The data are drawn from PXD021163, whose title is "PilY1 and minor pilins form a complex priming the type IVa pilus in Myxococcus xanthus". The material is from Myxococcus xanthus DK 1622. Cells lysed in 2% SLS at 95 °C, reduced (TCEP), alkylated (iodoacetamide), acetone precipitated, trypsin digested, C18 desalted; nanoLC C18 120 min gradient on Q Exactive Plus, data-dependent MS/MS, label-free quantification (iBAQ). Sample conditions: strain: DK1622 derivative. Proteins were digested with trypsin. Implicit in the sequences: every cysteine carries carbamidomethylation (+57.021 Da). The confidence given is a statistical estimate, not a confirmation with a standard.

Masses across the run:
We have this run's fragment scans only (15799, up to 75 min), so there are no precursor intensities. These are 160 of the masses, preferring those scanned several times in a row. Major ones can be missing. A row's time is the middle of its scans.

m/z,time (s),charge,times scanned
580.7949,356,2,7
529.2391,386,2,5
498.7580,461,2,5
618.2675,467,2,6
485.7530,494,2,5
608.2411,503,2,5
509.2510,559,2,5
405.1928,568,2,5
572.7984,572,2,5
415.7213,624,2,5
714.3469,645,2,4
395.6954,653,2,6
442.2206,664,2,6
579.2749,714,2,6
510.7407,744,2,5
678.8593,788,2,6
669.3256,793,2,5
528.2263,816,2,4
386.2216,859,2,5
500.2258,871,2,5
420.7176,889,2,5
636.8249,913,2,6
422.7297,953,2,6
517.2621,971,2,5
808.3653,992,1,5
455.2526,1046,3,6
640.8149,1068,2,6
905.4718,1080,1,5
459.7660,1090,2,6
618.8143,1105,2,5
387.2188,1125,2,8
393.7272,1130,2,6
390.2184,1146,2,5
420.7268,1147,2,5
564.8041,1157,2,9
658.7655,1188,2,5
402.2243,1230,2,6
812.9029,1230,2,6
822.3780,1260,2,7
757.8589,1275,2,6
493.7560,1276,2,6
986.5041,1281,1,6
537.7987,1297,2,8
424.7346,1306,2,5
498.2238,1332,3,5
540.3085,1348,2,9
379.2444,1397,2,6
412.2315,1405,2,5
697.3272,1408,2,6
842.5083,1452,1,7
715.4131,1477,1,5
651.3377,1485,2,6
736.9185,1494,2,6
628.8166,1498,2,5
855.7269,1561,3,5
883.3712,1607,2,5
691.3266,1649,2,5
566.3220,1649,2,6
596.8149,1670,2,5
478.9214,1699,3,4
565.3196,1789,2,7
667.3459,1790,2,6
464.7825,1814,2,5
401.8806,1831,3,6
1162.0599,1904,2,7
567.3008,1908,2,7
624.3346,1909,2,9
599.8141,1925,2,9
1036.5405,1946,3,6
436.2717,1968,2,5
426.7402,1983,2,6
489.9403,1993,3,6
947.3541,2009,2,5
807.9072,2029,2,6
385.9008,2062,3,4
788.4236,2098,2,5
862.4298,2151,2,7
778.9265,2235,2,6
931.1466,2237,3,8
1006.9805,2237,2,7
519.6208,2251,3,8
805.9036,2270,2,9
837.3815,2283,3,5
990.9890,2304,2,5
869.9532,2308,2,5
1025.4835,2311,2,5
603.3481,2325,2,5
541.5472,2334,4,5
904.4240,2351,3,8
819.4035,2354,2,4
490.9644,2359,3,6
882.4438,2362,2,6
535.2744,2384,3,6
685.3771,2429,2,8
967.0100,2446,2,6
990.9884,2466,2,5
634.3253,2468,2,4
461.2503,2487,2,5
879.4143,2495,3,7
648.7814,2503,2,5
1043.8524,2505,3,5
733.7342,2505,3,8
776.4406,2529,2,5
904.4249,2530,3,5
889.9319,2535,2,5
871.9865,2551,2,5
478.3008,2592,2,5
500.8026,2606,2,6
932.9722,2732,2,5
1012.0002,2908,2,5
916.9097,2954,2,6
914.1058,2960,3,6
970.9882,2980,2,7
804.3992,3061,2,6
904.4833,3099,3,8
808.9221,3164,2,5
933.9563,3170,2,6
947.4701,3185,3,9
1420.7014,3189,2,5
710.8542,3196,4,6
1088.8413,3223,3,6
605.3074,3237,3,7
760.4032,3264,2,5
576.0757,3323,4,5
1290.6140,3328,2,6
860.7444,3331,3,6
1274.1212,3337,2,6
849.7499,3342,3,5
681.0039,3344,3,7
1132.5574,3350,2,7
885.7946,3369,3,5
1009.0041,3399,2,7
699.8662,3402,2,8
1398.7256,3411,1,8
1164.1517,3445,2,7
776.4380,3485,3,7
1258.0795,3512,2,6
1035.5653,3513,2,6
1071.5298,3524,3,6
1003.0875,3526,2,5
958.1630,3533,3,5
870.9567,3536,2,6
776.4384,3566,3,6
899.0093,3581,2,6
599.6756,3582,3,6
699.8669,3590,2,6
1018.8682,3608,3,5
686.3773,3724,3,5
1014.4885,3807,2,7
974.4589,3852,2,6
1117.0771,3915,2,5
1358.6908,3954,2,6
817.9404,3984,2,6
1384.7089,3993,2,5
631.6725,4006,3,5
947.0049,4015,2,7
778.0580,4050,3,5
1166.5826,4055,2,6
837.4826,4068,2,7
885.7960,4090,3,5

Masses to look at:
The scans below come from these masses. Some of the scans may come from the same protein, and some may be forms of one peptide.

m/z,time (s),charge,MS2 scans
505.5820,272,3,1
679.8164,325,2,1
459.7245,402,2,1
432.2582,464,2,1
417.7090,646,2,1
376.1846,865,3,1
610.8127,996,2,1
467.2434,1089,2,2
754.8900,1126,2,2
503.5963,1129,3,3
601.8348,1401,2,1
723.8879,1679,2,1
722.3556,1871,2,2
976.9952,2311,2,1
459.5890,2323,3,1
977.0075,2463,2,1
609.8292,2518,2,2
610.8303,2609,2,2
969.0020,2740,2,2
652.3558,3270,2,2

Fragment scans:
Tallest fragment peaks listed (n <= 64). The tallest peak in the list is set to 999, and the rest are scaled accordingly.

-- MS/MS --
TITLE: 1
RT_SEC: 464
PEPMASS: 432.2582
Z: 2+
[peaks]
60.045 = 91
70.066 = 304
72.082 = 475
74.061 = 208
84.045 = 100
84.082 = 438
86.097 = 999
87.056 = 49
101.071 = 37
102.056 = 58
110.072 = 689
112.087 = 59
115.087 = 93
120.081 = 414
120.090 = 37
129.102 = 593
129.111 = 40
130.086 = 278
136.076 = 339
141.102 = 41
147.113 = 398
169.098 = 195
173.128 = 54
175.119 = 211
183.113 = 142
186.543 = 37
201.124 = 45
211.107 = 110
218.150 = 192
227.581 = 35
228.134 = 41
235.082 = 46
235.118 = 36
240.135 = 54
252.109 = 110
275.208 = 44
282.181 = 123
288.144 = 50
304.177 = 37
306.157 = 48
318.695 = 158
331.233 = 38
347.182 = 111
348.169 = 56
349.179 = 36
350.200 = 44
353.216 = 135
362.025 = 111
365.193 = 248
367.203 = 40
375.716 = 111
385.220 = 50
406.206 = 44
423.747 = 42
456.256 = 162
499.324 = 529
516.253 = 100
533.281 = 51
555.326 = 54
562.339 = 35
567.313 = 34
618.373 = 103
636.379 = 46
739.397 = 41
Candidates, best first:
1. LNHPAIAK: 99%
From: Serine/threonine protein kinase (MXAN_7371, Q1CVU5)
Assignments: 70.066 is Imm-P | 84.082 is Imm-K-NH3 | 86.097 is Imm-L/I | 87.056 is Imm-N | 110.072 is Imm-H | 129.102 is y1-H2O | 130.086 is y1-NH3 | 141.102 is internal PA-CO | 147.113 is y1 | 169.098 is internal PA | 201.124 is y2-NH3 | 211.107 is b2-NH3 | 218.150 is y2 | 228.134 is b2 | 235.118 is internal HP | 252.109 is internal NH | 282.181 is internal PAI | 306.157 is internal HPA | 318.695 is y6 2+ | 331.233 is y3 | 347.182 is b3-H2O | 348.169 is b3-NH3 | 350.200 is b7-H2O 2+ | 353.216 is internal PAIA | 365.193 is b3 | 367.203 is y7-NH3 2+ | 375.716 is y7 2+ | 423.747 is precursor-NH3 2+ | 499.324 is y5 | 516.253 is b5-NH3 | 533.281 is b5 | 636.379 is y6

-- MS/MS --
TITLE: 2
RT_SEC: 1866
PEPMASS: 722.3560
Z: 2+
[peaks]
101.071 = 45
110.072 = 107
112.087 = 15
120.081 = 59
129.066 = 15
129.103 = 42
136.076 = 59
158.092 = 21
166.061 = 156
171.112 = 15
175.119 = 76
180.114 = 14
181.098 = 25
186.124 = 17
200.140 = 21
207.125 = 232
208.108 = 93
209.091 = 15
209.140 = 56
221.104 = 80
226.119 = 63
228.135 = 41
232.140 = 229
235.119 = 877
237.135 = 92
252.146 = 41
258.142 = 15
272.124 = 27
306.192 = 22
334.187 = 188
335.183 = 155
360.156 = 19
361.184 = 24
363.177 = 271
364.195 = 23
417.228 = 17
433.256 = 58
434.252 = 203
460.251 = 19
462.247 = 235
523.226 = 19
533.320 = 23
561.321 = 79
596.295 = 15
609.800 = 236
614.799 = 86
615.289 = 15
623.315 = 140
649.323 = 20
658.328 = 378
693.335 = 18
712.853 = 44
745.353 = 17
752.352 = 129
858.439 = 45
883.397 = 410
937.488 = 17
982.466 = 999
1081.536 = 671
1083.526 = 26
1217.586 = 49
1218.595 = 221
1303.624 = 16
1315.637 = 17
Candidates, best first:
1. GAPHVVMEYVEGR: 99%
From: Serine/threonine protein kinase (MXAN_7371, Q1CVU5)
Assignments: 101.071 is a2 | 110.072 is Imm-H | 112.087 is Imm-R-NH3 | 129.066 is b2 | 136.076 is Imm-Y | 158.092 is y1-NH3 | 175.119 is y1 | 207.125 is internal PH-CO | 208.108 is b3-H2O | 209.140 is internal HV-CO | 226.119 is b3 | 232.140 is y2 | 235.119 is internal PH | 237.135 is internal HV | 334.187 is internal PHV | 335.183 is a4 | 361.184 is y3 | 363.177 is b4 | 433.256 is internal PHVV | 434.252 is a5 | 460.251 is y4 | 462.247 is b5 | 523.226 is internal VMEY | 533.320 is a6 | 561.321 is b6 | 609.800 is y10 2+ | 623.315 is y5 | 649.323 is y11-H2O 2+ | 658.328 is y11 2+ | 693.335 is internal PHVVME | 752.352 is y6 | 883.397 is y7 | 982.466 is y8 | 1081.536 is y9 | 1083.526 is b10 | 1218.595 is y10 | 1315.637 is y11

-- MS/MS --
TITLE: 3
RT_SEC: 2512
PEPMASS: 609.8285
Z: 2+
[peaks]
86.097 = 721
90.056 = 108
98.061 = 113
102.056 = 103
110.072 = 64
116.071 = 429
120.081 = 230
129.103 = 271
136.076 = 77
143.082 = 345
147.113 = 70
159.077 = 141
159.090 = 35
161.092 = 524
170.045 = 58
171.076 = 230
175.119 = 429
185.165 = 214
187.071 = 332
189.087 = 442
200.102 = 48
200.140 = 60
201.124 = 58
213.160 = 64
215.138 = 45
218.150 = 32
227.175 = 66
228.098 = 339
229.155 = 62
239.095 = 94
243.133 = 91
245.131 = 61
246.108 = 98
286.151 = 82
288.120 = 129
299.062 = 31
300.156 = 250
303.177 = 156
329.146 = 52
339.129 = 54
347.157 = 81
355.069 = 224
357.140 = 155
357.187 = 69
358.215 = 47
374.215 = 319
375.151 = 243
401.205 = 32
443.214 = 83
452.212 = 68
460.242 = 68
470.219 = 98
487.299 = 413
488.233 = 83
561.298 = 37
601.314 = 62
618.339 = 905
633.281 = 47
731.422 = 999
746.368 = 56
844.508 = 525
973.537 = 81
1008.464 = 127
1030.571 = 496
Candidates, best first:
1. STGELLMLAQR: 99%
From: Serine/threonine protein kinase (MXAN_7371, Q1CVU5)
Assignments: 86.097 is Imm-L/I | 102.056 is Imm-E | 159.077 is internal TG | 161.092 is a2 | 171.076 is b2-H2O | 175.119 is y1 | 187.071 is internal GE | 189.087 is b2 | 200.102 is internal AQ | 215.138 is internal EL-CO | 227.175 is internal LL | 228.098 is b3-H2O | 243.133 is internal EL | 245.131 is internal LM | 246.108 is b3 | 286.151 is y2-NH3 | 288.120 is internal TGE | 300.156 is internal GEL | 303.177 is y2 | 347.157 is a4 | 357.140 is b4-H2O | 357.187 is y3-NH3 | 358.215 is internal LLM | 374.215 is y3 | 375.151 is b4 | 401.205 is internal TGEL | 460.242 is a5 | 470.219 is b5-H2O | 487.299 is y4 | 488.233 is b5 | 601.314 is b6 | 618.339 is y5 | 731.422 is y6 | 844.508 is y7 | 1030.571 is y9

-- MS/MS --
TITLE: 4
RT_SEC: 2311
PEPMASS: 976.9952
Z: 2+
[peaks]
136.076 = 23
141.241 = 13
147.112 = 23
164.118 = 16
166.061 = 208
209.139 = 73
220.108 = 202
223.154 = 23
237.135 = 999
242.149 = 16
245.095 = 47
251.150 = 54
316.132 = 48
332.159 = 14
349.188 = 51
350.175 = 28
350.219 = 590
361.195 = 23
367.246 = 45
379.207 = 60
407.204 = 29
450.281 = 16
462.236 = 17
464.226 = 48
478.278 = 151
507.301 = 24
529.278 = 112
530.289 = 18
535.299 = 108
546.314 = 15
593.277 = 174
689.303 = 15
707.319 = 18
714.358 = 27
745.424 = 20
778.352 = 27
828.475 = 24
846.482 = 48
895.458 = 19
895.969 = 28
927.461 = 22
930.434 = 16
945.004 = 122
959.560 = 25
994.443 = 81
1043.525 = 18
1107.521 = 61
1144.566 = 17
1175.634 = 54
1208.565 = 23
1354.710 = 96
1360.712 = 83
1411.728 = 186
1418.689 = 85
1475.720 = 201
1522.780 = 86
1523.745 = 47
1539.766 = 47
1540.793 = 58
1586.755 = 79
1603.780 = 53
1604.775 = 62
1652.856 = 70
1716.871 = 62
Candidates, best first:
1. VHIQGPLTLTDANPM(ox)AMK: 90%
2. VHIQGPLTLTDANPMAM(ox)K: 5%
From: Uncharacterized protein (MXAN_2595, Q1D959)
Assignments, taking the likeliest candidate: 147.112 is y1 | 209.139 is a2 | 223.154 is internal HI-CO | 237.135 is b2 | 242.149 is internal IQ | 245.095 is internal PM(ox) | 251.150 is internal HI | 316.132 is internal PM(ox)A | 332.159 is y3-NH3 | 349.188 is y3 | 350.219 is b3 | 379.207 is internal HIQ | 450.281 is a4 | 478.278 is b4 | 507.301 is a5 | 529.278 is y5-CH4SO | 535.299 is b5 | 593.277 is y5 | 707.319 is y6 | 714.358 is y7-CH4SO | 745.424 is b7 | 778.352 is y7 | 828.475 is b8-H2O | 846.482 is b8 | 895.458 is y17-CH4SO 2+ | 927.461 is y17 2+ | 930.434 is y9-CH4SO | 945.004 is precursor-CH4SO 2+ | 959.560 is b9 | 994.443 is y9 | 1107.521 is y10 | 1144.566 is y11-CH4SO | 1175.634 is b11 | 1208.565 is y11 | 1360.712 is b13 | 1411.728 is y14-CH4SO | 1418.689 is y13 | 1475.720 is y14 | 1586.755 is y15-NH3 | 1603.780 is y15 | 1604.775 is y15 13C | 1652.856 is y16-CH4SO | 1716.871 is y16

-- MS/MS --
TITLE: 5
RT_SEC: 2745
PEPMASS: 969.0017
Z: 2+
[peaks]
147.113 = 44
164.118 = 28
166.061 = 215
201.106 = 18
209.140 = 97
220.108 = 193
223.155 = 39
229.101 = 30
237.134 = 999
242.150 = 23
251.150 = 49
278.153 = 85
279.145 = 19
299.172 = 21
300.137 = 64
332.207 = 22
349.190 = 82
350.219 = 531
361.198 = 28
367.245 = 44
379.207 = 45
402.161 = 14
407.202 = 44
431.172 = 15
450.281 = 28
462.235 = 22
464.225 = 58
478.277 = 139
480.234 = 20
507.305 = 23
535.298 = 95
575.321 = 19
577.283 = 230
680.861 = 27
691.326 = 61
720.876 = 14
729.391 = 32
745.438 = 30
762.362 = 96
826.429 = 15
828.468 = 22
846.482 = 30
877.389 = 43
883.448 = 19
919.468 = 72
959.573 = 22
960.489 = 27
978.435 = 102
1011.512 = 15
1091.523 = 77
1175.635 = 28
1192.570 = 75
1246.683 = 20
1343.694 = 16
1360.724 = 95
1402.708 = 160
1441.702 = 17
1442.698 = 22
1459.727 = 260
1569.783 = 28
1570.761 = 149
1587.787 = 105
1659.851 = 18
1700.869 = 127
Relative to scan 4, this peptide measures about 15.99 Da lighter. Recurring here: scan 4's b5, b7, b8, b9, b11, b13, y1 and y3. Moved by the same mass: scan 4's y5 to 577.283, y6 to 691.326, y7 to 762.362, y9 to 978.435, y10 to 1091.523.
Candidates, best first:
1. VHIQGPLTLTDANPMAMK: 99%
From: Uncharacterized protein (MXAN_2595, Q1D959)
Assignments: 147.113 is y1 | 201.106 is internal PM-CO | 209.140 is a2 | 223.155 is internal HI-CO | 229.101 is internal PM | 237.134 is b2 | 242.150 is internal IQ | 251.150 is internal HI | 278.153 is y2 | 299.172 is internal IQG | 300.137 is internal PMA | 332.207 is b3-H2O | 349.190 is y3 | 350.219 is b3 | 379.207 is internal HIQ | 402.161 is internal TDAN | 450.281 is a4 | 478.277 is b4 | 480.234 is y4 | 507.305 is a5 | 535.298 is b5 | 577.283 is y5 | 680.861 is b13 2+ | 691.326 is y6 | 720.876 is b14-NH3 2+ | 729.391 is b14 2+ | 745.438 is b7 | 762.362 is y7 | 828.468 is b8-H2O | 846.482 is b8 | 877.389 is y8 | 919.468 is y17 2+ | 959.573 is b9 | 960.489 is precursor-NH3 2+ | 978.435 is y9 | 1091.523 is y10 | 1175.635 is b11 | 1192.570 is y11 | 1246.683 is b12 | 1343.694 is b13-NH3 | 1360.724 is b13 | 1402.708 is y13 | 1442.698 is y14-NH3 | 1459.727 is y14 | 1569.783 is y15-H2O | 1570.761 is y15-NH3 | 1587.787 is y15 | 1659.851 is b16 | 1700.869 is y16

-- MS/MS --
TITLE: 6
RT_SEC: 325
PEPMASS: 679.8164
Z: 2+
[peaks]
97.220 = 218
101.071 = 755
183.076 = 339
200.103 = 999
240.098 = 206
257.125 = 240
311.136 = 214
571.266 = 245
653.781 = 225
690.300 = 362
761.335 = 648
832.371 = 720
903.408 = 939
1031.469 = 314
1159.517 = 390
Candidates, best first:
1. AQQQAAAEEQER: 99%
From: AMIN domain-containing protein (MXAN_2707, Q1D8U9)
Assignments: 101.071 is Imm-Q | 183.076 is b2-NH3 | 200.103 is b2 | 311.136 is b3-NH3 | 571.266 is y10-H2O 2+ | 690.300 is y5 | 761.335 is y6 | 832.371 is y7 | 903.408 is y8 | 1031.469 is y9 | 1159.517 is y10

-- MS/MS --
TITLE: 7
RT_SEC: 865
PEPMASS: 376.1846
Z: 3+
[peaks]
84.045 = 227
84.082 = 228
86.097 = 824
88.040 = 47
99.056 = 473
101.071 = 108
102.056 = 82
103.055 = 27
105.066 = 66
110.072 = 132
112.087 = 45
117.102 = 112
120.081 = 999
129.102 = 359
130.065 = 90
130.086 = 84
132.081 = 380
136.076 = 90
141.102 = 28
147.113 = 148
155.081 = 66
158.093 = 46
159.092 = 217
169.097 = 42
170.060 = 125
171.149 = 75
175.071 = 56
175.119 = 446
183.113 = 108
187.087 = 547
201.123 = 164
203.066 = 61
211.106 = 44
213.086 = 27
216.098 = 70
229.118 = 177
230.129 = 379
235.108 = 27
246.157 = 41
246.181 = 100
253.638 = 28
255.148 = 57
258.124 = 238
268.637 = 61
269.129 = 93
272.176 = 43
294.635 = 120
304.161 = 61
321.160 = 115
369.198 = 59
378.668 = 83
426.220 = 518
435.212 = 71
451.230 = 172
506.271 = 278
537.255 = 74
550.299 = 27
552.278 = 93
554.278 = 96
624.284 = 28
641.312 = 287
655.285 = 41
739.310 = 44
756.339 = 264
Candidates, best first:
1. AWLDSQGGHR: 99%
From: Serine/threonine protein kinase (MXAN_7371, Q1CVU5)
Assignments: 84.045 is Imm-Q-NH3 | 86.097 is Imm-L/I | 88.040 is Imm-D | 101.071 is Imm-Q | 110.072 is Imm-H | 112.087 is Imm-R-NH3 | 158.093 is y1-NH3 | 159.092 is Imm-W | 175.119 is y1 | 230.129 is a2 | 258.124 is b2 | 269.129 is y5-NH3 2+ | 321.160 is y6 2+ | 369.198 is y3 | 378.668 is y7 2+ | 426.220 is y4 | 435.212 is y8 2+ | 537.255 is y5-NH3 | 554.278 is y5 | 624.284 is y6-NH3 | 641.312 is y6 | 739.310 is y7-NH3 | 756.339 is y7

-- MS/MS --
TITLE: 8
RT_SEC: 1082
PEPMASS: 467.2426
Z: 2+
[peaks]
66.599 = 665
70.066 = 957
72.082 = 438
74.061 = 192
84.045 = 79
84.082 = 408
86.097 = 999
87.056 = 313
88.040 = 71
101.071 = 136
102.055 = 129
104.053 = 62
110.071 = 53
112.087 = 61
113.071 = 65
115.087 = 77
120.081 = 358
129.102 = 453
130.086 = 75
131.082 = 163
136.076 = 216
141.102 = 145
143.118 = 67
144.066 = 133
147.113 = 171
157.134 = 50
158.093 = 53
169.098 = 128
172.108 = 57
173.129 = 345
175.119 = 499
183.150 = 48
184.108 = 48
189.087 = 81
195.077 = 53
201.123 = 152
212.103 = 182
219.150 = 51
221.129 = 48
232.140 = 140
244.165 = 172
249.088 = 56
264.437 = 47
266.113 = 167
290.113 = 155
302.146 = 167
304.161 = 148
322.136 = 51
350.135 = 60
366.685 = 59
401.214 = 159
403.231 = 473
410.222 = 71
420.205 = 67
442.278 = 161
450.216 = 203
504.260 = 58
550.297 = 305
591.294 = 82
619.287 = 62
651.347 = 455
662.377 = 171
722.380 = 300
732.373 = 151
Candidates, best first:
1. NPATFVER: 99%
From: Serine/threonine protein kinase (MXAN_7371, Q1CVU5)
Assignments: 70.066 is Imm-P | 72.082 is Imm-V | 74.061 is Imm-T | 84.045 is Imm-E-H2O | 87.056 is a1 | 102.055 is Imm-E | 112.087 is Imm-R-NH3 | 120.081 is Imm-F | 141.102 is internal PA-CO | 158.093 is y1-NH3 | 169.098 is internal PA | 175.119 is y1 | 184.108 is a2 | 195.077 is b2-NH3 | 212.103 is b2 | 266.113 is b3-NH3 | 304.161 is y2 | 401.214 is y7-H2O 2+ | 403.231 is y3 | 410.222 is y7 2+ | 550.297 is y4 | 651.347 is y5 | 722.380 is y6

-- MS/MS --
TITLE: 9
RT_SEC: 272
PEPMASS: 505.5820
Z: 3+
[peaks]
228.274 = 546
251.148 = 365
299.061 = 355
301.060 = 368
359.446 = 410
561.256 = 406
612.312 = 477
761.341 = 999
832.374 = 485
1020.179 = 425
Candidates, best first:
1. RAQQQAAAEEQER: 90%
From: AMIN domain-containing protein (MXAN_2707, Q1D8U9)
Assignments: 561.256 is y4 | 612.312 is b5 | 761.341 is y6 | 832.374 is y7

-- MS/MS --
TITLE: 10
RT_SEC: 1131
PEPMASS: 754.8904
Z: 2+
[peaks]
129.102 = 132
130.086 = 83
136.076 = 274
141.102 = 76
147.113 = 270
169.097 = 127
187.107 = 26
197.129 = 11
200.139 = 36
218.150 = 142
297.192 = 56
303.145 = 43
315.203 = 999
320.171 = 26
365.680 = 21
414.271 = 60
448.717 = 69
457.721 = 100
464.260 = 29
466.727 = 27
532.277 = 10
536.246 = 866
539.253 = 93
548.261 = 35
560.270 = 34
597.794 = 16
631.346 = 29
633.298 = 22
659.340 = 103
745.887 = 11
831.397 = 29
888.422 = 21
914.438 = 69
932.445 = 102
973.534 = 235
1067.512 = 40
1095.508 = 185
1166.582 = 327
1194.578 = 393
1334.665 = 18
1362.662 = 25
Candidates, best first:
1. YRTDPPTTYVPAK: 99%
From: Uncharacterized protein (MXAN_2595, Q1D959)
Assignments: 129.102 is y1-H2O | 130.086 is y1-NH3 | 136.076 is Imm-Y | 141.102 is internal PA-CO | 147.113 is y1 | 169.097 is internal PA | 197.129 is internal VP | 200.139 is y2-H2O | 218.150 is y2 | 297.192 is y3-H2O | 303.145 is b2-NH3 | 315.203 is y3 | 320.171 is b2 | 365.680 is b6 2+ | 414.271 is y4 | 457.721 is b8-H2O 2+ | 466.727 is b8 2+ | 536.246 is b4 | 539.253 is b9-H2O 2+ | 548.261 is b9 2+ | 560.270 is internal PPTTY | 597.794 is b10 2+ | 633.298 is b5 | 659.340 is internal PPTTYV | 745.887 is precursor-H2O 2+ | 831.397 is b7 | 914.438 is b8-H2O | 932.445 is b8 | 973.534 is y9 | 1067.512 is a9 | 1095.508 is b9 | 1166.582 is a10 | 1194.578 is b10 | 1334.665 is a12 | 1362.662 is b12

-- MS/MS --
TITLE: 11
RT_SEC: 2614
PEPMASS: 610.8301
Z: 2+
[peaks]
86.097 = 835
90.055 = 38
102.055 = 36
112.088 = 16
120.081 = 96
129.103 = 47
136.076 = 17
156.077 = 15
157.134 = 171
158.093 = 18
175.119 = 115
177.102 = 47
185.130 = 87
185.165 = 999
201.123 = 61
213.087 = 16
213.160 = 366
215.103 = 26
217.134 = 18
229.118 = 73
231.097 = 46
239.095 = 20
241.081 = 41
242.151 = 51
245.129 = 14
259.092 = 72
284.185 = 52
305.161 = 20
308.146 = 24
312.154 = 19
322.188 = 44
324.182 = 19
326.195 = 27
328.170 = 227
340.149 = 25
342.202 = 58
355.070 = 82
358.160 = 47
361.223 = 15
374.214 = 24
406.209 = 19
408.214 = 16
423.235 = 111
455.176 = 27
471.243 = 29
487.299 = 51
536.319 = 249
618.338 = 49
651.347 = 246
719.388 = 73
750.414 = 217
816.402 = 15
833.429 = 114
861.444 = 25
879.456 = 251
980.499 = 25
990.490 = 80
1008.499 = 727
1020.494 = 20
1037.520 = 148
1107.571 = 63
Candidates, best first:
1. LVEEVDLTFR: 99%
From: Serine/threonine protein kinase (MXAN_7371, Q1CVU5)
Assignments: 86.097 is Imm-L/I | 102.055 is Imm-E | 112.088 is Imm-R-NH3 | 120.081 is Imm-F | 158.093 is y1-NH3 | 175.119 is y1 | 185.165 is a2 | 201.123 is internal VE-CO | 213.160 is b2 | 215.103 is internal VD | 229.118 is internal VE | 231.097 is internal EE-CO | 241.081 is internal EE-H2O | 259.092 is internal EE | 305.161 is y2-NH3 | 322.188 is y2 | 340.149 is internal VEE-H2O | 342.202 is b3 | 358.160 is internal VEE | 406.209 is y3-NH3 | 423.235 is y3 | 471.243 is b4 | 536.319 is y4 | 651.347 is y5 | 750.414 is y6 | 861.444 is y7-H2O | 879.456 is y7 | 990.490 is y8-H2O | 1008.499 is y8 | 1107.571 is y9

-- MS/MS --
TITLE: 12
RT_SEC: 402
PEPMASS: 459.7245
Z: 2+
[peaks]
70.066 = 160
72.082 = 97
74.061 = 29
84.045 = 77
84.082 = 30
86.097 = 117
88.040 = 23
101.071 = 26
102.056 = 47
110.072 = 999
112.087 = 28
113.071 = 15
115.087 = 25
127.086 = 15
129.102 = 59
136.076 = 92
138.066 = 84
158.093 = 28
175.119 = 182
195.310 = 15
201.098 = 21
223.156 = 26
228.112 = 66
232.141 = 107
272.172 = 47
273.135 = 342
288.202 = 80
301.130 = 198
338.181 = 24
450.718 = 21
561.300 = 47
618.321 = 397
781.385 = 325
Candidates, best first:
1. HYGSLEGR: 99%
From: UDP-glucose 6-dehydrogenase (MXAN_1048, Q1DDG4)
Assignments: 84.045 is Imm-E-H2O | 86.097 is Imm-L/I | 102.056 is Imm-E | 110.072 is Imm-H | 112.087 is Imm-R-NH3 | 136.076 is Imm-Y | 158.093 is y1-NH3 | 175.119 is y1 | 232.141 is y2 | 273.135 is a2 | 301.130 is b2 | 450.718 is precursor-H2O 2+ | 561.300 is y5 | 618.321 is y6 | 781.385 is y7

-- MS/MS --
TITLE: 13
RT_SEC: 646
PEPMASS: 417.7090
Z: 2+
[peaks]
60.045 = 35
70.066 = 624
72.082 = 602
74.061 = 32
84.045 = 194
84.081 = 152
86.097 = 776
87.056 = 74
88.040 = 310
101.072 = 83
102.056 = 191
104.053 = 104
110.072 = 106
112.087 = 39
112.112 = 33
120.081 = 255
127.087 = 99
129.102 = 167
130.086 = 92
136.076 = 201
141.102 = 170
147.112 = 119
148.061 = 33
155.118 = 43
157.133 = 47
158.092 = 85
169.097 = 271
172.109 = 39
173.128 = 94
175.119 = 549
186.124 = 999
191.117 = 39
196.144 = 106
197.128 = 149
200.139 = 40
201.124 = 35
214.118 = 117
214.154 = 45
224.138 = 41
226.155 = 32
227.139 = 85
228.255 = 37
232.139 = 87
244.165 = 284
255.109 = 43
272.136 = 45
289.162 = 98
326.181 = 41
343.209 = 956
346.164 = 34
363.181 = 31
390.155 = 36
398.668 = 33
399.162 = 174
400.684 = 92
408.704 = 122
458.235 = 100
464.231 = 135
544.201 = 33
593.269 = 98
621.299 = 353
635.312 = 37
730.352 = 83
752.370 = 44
Candidates, best first:
1. NVYDPAR: 95%
From: UDP-glucose 6-dehydrogenase (MXAN_1048, Q1DDG4)
Assignments: 70.066 is Imm-P | 72.082 is Imm-V | 87.056 is a1 | 88.040 is Imm-D | 112.087 is Imm-R-NH3 | 136.076 is Imm-Y | 141.102 is internal PA-CO | 158.092 is y1-NH3 | 169.097 is internal PA | 175.119 is y1 | 186.124 is a2 | 214.118 is b2 | 326.181 is y3-NH3 | 343.209 is y3 | 408.704 is precursor-H2O 2+ | 458.235 is y4 | 621.299 is y5

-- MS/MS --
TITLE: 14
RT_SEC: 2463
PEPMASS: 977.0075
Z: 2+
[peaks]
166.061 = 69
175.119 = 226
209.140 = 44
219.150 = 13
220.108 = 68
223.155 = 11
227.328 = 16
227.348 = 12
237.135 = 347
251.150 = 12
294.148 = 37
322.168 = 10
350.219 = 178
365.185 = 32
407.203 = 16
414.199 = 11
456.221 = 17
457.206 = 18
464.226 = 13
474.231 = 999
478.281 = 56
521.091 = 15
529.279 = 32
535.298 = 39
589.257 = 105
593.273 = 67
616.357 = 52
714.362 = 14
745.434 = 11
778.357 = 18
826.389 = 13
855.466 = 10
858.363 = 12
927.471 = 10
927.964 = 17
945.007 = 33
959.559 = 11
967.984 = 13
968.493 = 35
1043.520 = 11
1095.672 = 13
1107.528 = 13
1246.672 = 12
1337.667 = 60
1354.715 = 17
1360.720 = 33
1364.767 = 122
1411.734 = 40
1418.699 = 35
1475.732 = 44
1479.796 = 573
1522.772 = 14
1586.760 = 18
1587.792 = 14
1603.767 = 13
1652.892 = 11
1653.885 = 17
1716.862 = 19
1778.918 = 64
The same precursor as scan 4, but 3 min later. A modification may sit on another residue here, which would move the fragments between the two sites. Recurring here: scan 4's b13, y5, y7, y13, y14, y15, y16 and y17 2+.
Candidates, best first:
1. VHIQGPLTLTDANPMAM(ox)K: 90%
From: Uncharacterized protein (MXAN_2595, Q1D959)
Assignments: 209.140 is a2 | 237.135 is b2 | 294.148 is y2 | 350.219 is b3 | 365.185 is y3 | 478.281 is b4 | 529.279 is y5-CH4SO | 535.298 is b5 | 593.273 is y5 | 714.362 is y7-CH4SO | 745.434 is b7 | 778.357 is y7 | 927.471 is y17 2+ | 959.559 is b9 | 968.493 is precursor-NH3 2+ | 1043.520 is y10-CH4SO | 1246.672 is b12 | 1360.720 is b13 | 1418.699 is y13 | 1475.732 is y14 | 1586.760 is y15-NH3 | 1603.767 is y15 | 1716.862 is y16

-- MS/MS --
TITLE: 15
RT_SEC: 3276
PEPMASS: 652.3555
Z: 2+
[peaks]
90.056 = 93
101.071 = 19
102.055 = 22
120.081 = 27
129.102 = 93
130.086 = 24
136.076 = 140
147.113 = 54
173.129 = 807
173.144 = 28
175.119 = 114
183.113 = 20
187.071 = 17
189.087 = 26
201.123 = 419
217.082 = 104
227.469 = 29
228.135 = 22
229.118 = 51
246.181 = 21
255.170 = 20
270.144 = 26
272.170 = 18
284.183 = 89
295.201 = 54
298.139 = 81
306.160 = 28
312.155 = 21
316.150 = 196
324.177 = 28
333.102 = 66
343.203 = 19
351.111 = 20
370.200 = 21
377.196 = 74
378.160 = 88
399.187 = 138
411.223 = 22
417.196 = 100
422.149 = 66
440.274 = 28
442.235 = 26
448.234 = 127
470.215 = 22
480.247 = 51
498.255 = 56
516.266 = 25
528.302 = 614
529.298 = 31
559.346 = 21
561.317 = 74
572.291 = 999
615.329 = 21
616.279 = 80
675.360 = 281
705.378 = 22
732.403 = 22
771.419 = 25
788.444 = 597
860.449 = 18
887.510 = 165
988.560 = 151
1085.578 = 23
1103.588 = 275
Candidates, best first:
1. SLDTVLNLAAMR: 99%
From: Serine/threonine protein kinase (MXAN_7371, Q1CVU5)
Assignments: 173.129 is a2 | 175.119 is y1 | 183.113 is b2-H2O | 189.087 is internal DT-CO | 201.123 is b2 | 217.082 is internal DT | 228.135 is internal LN | 229.118 is internal LD | 298.139 is b3-H2O | 306.160 is y2 | 316.150 is b3 | 377.196 is y3 | 399.187 is b4-H2O | 417.196 is b4 | 448.234 is y4 | 498.255 is b5-H2O | 516.266 is b5 | 561.317 is y5 | 675.360 is y6 | 771.419 is y7-NH3 | 788.444 is y7 | 887.510 is y8 | 988.560 is y9 | 1085.578 is y10-H2O | 1103.588 is y10

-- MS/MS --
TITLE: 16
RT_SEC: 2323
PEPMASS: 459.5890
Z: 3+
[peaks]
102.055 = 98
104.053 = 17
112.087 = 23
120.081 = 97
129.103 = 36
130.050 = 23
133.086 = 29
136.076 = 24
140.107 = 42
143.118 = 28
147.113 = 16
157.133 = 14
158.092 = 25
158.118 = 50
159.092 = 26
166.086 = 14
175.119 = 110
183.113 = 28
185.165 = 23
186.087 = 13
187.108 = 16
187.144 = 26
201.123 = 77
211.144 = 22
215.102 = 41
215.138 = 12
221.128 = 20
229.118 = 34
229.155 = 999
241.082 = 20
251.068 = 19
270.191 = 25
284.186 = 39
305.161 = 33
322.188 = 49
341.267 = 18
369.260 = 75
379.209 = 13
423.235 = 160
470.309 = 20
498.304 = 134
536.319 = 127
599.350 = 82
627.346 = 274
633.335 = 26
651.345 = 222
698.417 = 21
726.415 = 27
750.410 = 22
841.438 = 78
Compared with scan 11, the neutral mass is about 156.10 Da heavier. Shared peaks include that scan's y1, y2, y3, y4, y5 and y6. Shifted by that mass: that scan's b2 to 369.260 (b3 here), b3 to 498.304 (b4 here), b4 to 627.346 (b5 here).
Candidates, best first:
1. RLVEEVDLTFR: 99%
From: Serine/threonine protein kinase (MXAN_7371, Q1CVU5)
Assignments: 102.055 is Imm-E | 112.087 is Imm-R-NH3 | 120.081 is Imm-F | 158.092 is y1-NH3 | 175.119 is y1 | 187.108 is internal VD-CO | 187.144 is internal LT-CO | 201.123 is internal VE-CO | 215.102 is internal VD | 215.138 is internal LT | 229.118 is internal VE | 270.191 is b2 | 305.161 is y2-NH3 | 322.188 is y2 | 341.267 is a3 | 369.260 is b3 | 423.235 is y3 | 470.309 is a4 | 498.304 is b4 | 536.319 is y4 | 599.350 is a5 | 627.346 is b5 | 633.335 is y5-H2O | 651.345 is y5 | 698.417 is a6 | 726.415 is b6 | 750.410 is y6 | 841.438 is b7

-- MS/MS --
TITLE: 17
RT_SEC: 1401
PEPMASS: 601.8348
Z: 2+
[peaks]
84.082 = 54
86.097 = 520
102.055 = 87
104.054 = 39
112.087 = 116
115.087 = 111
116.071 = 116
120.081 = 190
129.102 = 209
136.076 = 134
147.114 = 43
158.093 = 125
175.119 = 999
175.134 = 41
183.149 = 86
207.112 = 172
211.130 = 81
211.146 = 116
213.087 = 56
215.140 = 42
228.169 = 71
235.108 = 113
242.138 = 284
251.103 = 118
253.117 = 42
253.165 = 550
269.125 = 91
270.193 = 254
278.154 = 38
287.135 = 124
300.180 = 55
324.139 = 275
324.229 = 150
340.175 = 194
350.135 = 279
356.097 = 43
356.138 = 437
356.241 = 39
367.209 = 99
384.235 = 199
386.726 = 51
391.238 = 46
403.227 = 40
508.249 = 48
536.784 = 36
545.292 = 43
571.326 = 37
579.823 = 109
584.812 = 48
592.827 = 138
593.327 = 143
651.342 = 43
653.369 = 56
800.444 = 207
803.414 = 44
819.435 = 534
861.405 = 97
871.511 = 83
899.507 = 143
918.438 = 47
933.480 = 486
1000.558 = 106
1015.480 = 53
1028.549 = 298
Relative to scan 8, this peptide measures about 269.18 Da heavier. The peaks in common include scan 8's y1, y3 and y5.
Candidates, best first:
1. LRNPATFVER: 99%
From: Serine/threonine protein kinase (MXAN_7371, Q1CVU5)
Assignments: 86.097 is Imm-L/I | 102.055 is Imm-E | 112.087 is Imm-R-NH3 | 120.081 is Imm-F | 158.093 is y1-NH3 | 175.119 is y1 | 253.165 is b2-NH3 | 270.193 is b2 | 287.135 is y2-NH3 | 356.241 is a3 | 367.209 is b3-NH3 | 384.235 is b3 | 403.227 is y3 | 536.784 is y9-NH3 2+ | 545.292 is y9 2+ | 592.827 is precursor-H2O 2+ | 593.327 is precursor-NH3 2+ | 651.342 is y5 | 653.369 is b6 | 800.444 is b7 | 819.435 is y7 | 871.511 is a8 | 899.507 is b8 | 933.480 is y8 | 1000.558 is a9 | 1028.549 is b9

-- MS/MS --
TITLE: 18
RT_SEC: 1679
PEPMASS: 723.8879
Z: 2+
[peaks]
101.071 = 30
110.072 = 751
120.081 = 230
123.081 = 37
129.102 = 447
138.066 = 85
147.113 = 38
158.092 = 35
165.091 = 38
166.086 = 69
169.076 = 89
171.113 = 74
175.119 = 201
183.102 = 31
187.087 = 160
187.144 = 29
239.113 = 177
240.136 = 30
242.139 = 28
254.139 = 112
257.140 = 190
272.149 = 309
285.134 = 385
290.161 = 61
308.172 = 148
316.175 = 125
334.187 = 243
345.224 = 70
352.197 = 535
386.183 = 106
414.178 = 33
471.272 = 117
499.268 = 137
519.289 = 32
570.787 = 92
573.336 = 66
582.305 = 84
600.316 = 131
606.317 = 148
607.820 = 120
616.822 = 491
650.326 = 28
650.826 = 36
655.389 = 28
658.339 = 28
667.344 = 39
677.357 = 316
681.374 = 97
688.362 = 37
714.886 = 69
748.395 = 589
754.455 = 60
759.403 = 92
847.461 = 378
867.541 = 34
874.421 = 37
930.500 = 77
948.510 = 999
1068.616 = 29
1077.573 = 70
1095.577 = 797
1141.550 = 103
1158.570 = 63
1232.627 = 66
Candidates, best first:
1. LTHFTVAASSLSGR: 98%
From: Serine/threonine protein kinase (MXAN_7371, Q1CVU5)
Assignments: 110.072 is Imm-H | 120.081 is Imm-F | 158.092 is y1-NH3 | 171.113 is internal VA | 175.119 is y1 | 187.144 is a2 | 239.113 is internal TH | 257.140 is internal HF-CO | 285.134 is internal HF | 334.187 is b3-H2O | 352.197 is b3 | 386.183 is internal THF | 471.272 is a4 | 499.268 is b4 | 519.289 is y5 | 582.305 is b5-H2O | 600.316 is b5 | 606.317 is y6 | 607.820 is y12-H2O 2+ | 616.822 is y12 2+ | 658.339 is y13-H2O 2+ | 667.344 is y13 2+ | 677.357 is y7 | 681.374 is b6-H2O | 714.886 is precursor-H2O 2+ | 748.395 is y8 | 847.461 is y9 | 930.500 is y10-H2O | 948.510 is y10 | 1077.573 is y11-H2O | 1095.577 is y11 | 1232.627 is y12

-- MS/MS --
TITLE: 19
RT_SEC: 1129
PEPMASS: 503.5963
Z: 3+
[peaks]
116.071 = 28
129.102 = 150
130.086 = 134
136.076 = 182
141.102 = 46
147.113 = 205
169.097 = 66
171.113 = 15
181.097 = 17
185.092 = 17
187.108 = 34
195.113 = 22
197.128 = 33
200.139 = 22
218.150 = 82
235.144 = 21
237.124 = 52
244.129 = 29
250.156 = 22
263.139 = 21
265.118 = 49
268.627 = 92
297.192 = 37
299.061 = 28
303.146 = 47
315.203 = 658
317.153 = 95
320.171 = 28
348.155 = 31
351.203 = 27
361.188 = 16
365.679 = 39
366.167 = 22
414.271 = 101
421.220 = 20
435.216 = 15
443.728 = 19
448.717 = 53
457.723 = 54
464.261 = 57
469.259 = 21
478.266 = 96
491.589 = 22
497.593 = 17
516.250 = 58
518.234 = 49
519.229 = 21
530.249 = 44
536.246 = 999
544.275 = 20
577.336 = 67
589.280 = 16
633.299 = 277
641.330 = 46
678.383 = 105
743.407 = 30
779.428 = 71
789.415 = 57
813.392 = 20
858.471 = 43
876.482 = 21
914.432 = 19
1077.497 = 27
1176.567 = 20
The same neutral mass as scan 10, in a different charge state and at about the same time. Shared peaks include that scan's b2, b4, b5, b6 2+, y1, y2, y3 and y4.
Candidates, best first:
1. YRTDPPTTYVPAK: 99%
From: Uncharacterized protein (MXAN_2595, Q1D959)
Assignments: 129.102 is y1-H2O | 130.086 is y1-NH3 | 136.076 is Imm-Y | 141.102 is internal PA-CO | 147.113 is y1 | 169.097 is internal PA | 195.113 is internal PP | 197.128 is internal VP | 200.139 is y2-H2O | 218.150 is y2 | 235.144 is internal YV-CO | 237.124 is internal TY-CO | 263.139 is internal YV | 265.118 is internal TY | 268.627 is b4 2+ | 297.192 is y3-H2O | 303.146 is b2-NH3 | 315.203 is y3 | 317.153 is b5 2+ | 320.171 is b2 | 348.155 is internal TTY-H2O | 365.679 is b6 2+ | 366.167 is internal TTY | 414.271 is y4 | 421.220 is b3 | 457.723 is b8-H2O 2+ | 478.266 is y9-H2O 2+ | 497.593 is precursor-H2O 3+ | 518.234 is b4-H2O | 536.246 is b4 | 577.336 is y5 | 589.280 is b10-NH3 2+ | 633.299 is b5 | 678.383 is y6 | 779.428 is y7 | 813.392 is b7-H2O | 858.471 is y8-H2O | 876.482 is y8 | 914.432 is b8-H2O | 1077.497 is b9-H2O | 1176.567 is b10-H2O

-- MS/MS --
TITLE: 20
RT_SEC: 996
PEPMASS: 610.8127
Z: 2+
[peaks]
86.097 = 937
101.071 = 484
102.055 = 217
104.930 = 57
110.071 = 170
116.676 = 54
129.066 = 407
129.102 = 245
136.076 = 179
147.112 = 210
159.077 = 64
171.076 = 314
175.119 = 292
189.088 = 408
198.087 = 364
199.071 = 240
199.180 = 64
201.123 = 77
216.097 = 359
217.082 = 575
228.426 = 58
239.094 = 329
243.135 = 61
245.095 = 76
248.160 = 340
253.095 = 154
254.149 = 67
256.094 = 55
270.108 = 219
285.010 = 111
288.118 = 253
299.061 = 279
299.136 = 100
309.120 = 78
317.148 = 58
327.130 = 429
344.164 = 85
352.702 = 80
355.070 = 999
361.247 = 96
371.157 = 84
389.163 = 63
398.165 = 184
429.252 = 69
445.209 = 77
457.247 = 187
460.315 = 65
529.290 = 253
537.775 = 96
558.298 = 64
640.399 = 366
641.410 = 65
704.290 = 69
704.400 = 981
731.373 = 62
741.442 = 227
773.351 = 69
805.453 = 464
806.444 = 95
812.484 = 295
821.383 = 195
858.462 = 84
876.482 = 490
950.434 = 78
Candidates, best first:
1. GASEATPM(ox)VITK: 99%
From: Uncharacterized protein (MXAN_2595, Q1D959)
Assignments: 86.097 is Imm-L/I | 101.071 is a2 | 102.055 is Imm-E | 129.066 is b2 | 129.102 is y1-H2O | 147.112 is y1 | 159.077 is internal AS | 189.088 is internal SE-CO | 198.087 is b3-H2O | 199.071 is internal SE-H2O | 216.097 is b3 | 217.082 is internal SE | 245.095 is internal PM(ox) | 248.160 is y2 | 270.108 is internal ASE-H2O | 288.118 is internal ASE | 327.130 is b4-H2O | 344.164 is internal PM(ox)V | 352.702 is y6 2+ | 361.247 is y3 | 389.163 is internal SEAT | 398.165 is b5-H2O | 445.209 is internal TPM(ox)V | 457.247 is internal PM(ox)VI | 460.315 is y4 | 537.775 is y10-H2O 2+ | 558.298 is internal PM(ox)VIT | 640.399 is y6-CH4SO | 704.400 is y6 | 805.453 is y7 | 812.484 is y8-CH4SO | 858.462 is y8-H2O | 876.482 is y8

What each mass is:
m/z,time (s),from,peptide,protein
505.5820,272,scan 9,RAQQQAAAEEQER,AMIN domain-containing protein (Q1D8U9)
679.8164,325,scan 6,AQQQAAAEEQER,AMIN domain-containing protein (Q1D8U9)
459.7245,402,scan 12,HYGSLEGR,UDP-glucose 6-dehydrogenase (Q1DDG4)
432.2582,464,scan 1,LNHPAIAK,Serine/threonine protein kinase (Q1CVU5)
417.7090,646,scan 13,NVYDPAR,UDP-glucose 6-dehydrogenase (Q1DDG4)
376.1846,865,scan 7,AWLDSQGGHR,Serine/threonine protein kinase (Q1CVU5)
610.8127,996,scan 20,GASEATPM(ox)VITK,Uncharacterized protein (Q1D959)
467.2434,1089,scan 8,NPATFVER,Serine/threonine protein kinase (Q1CVU5)
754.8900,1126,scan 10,YRTDPPTTYVPAK,Uncharacterized protein (Q1D959)
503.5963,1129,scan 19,YRTDPPTTYVPAK,Uncharacterized protein (Q1D959)
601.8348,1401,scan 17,LRNPATFVER,Serine/threonine protein kinase (Q1CVU5)
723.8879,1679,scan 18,LTHFTVAASSLSGR,Serine/threonine protein kinase (Q1CVU5)
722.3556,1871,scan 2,GAPHVVMEYVEGR,Serine/threonine protein kinase (Q1CVU5)
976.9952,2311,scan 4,VHIQGPLTLTDANPM(ox)AMK (site uncertain),Uncharacterized protein (Q1D959)
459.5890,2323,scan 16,RLVEEVDLTFR,Serine/threonine protein kinase (Q1CVU5)
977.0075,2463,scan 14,VHIQGPLTLTDANPMAM(ox)K,Uncharacterized protein (Q1D959)
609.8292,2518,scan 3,STGELLMLAQR,Serine/threonine protein kinase (Q1CVU5)
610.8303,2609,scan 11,LVEEVDLTFR,Serine/threonine protein kinase (Q1CVU5)
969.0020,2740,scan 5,VHIQGPLTLTDANPMAMK,Uncharacterized protein (Q1D959)
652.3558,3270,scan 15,SLDTVLNLAAMR,Serine/threonine protein kinase (Q1CVU5)

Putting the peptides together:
- Scans 1, 2, 3, 7, 8, 11, 15, 16, 17 and 18: 10 peptides of Serine/threonine protein kinase (MXAN_7371, Q1CVU5). These scans cover residues 39-49, 64-73, 75-93, 102-126, 182-195 and 323-332 of its 458 residues.
- Scans 4, 5, 10, 14, 19 and 20: 3 peptides of Uncharacterized protein (MXAN_2595, Q1D959). These scans cover residues 132-144, 178-189 and 226-243 of its 370 residues.
- Scans 6 and 9: 2 peptides of AMIN domain-containing protein (MXAN_2707, Q1D8U9). These scans cover residues 299-311 of its 498 residues.
- Scans 12 and 13: 2 peptides of UDP-glucose 6-dehydrogenase (MXAN_1048, Q1DDG4). These scans cover residues 304-311 and 412-418 of its 432 residues.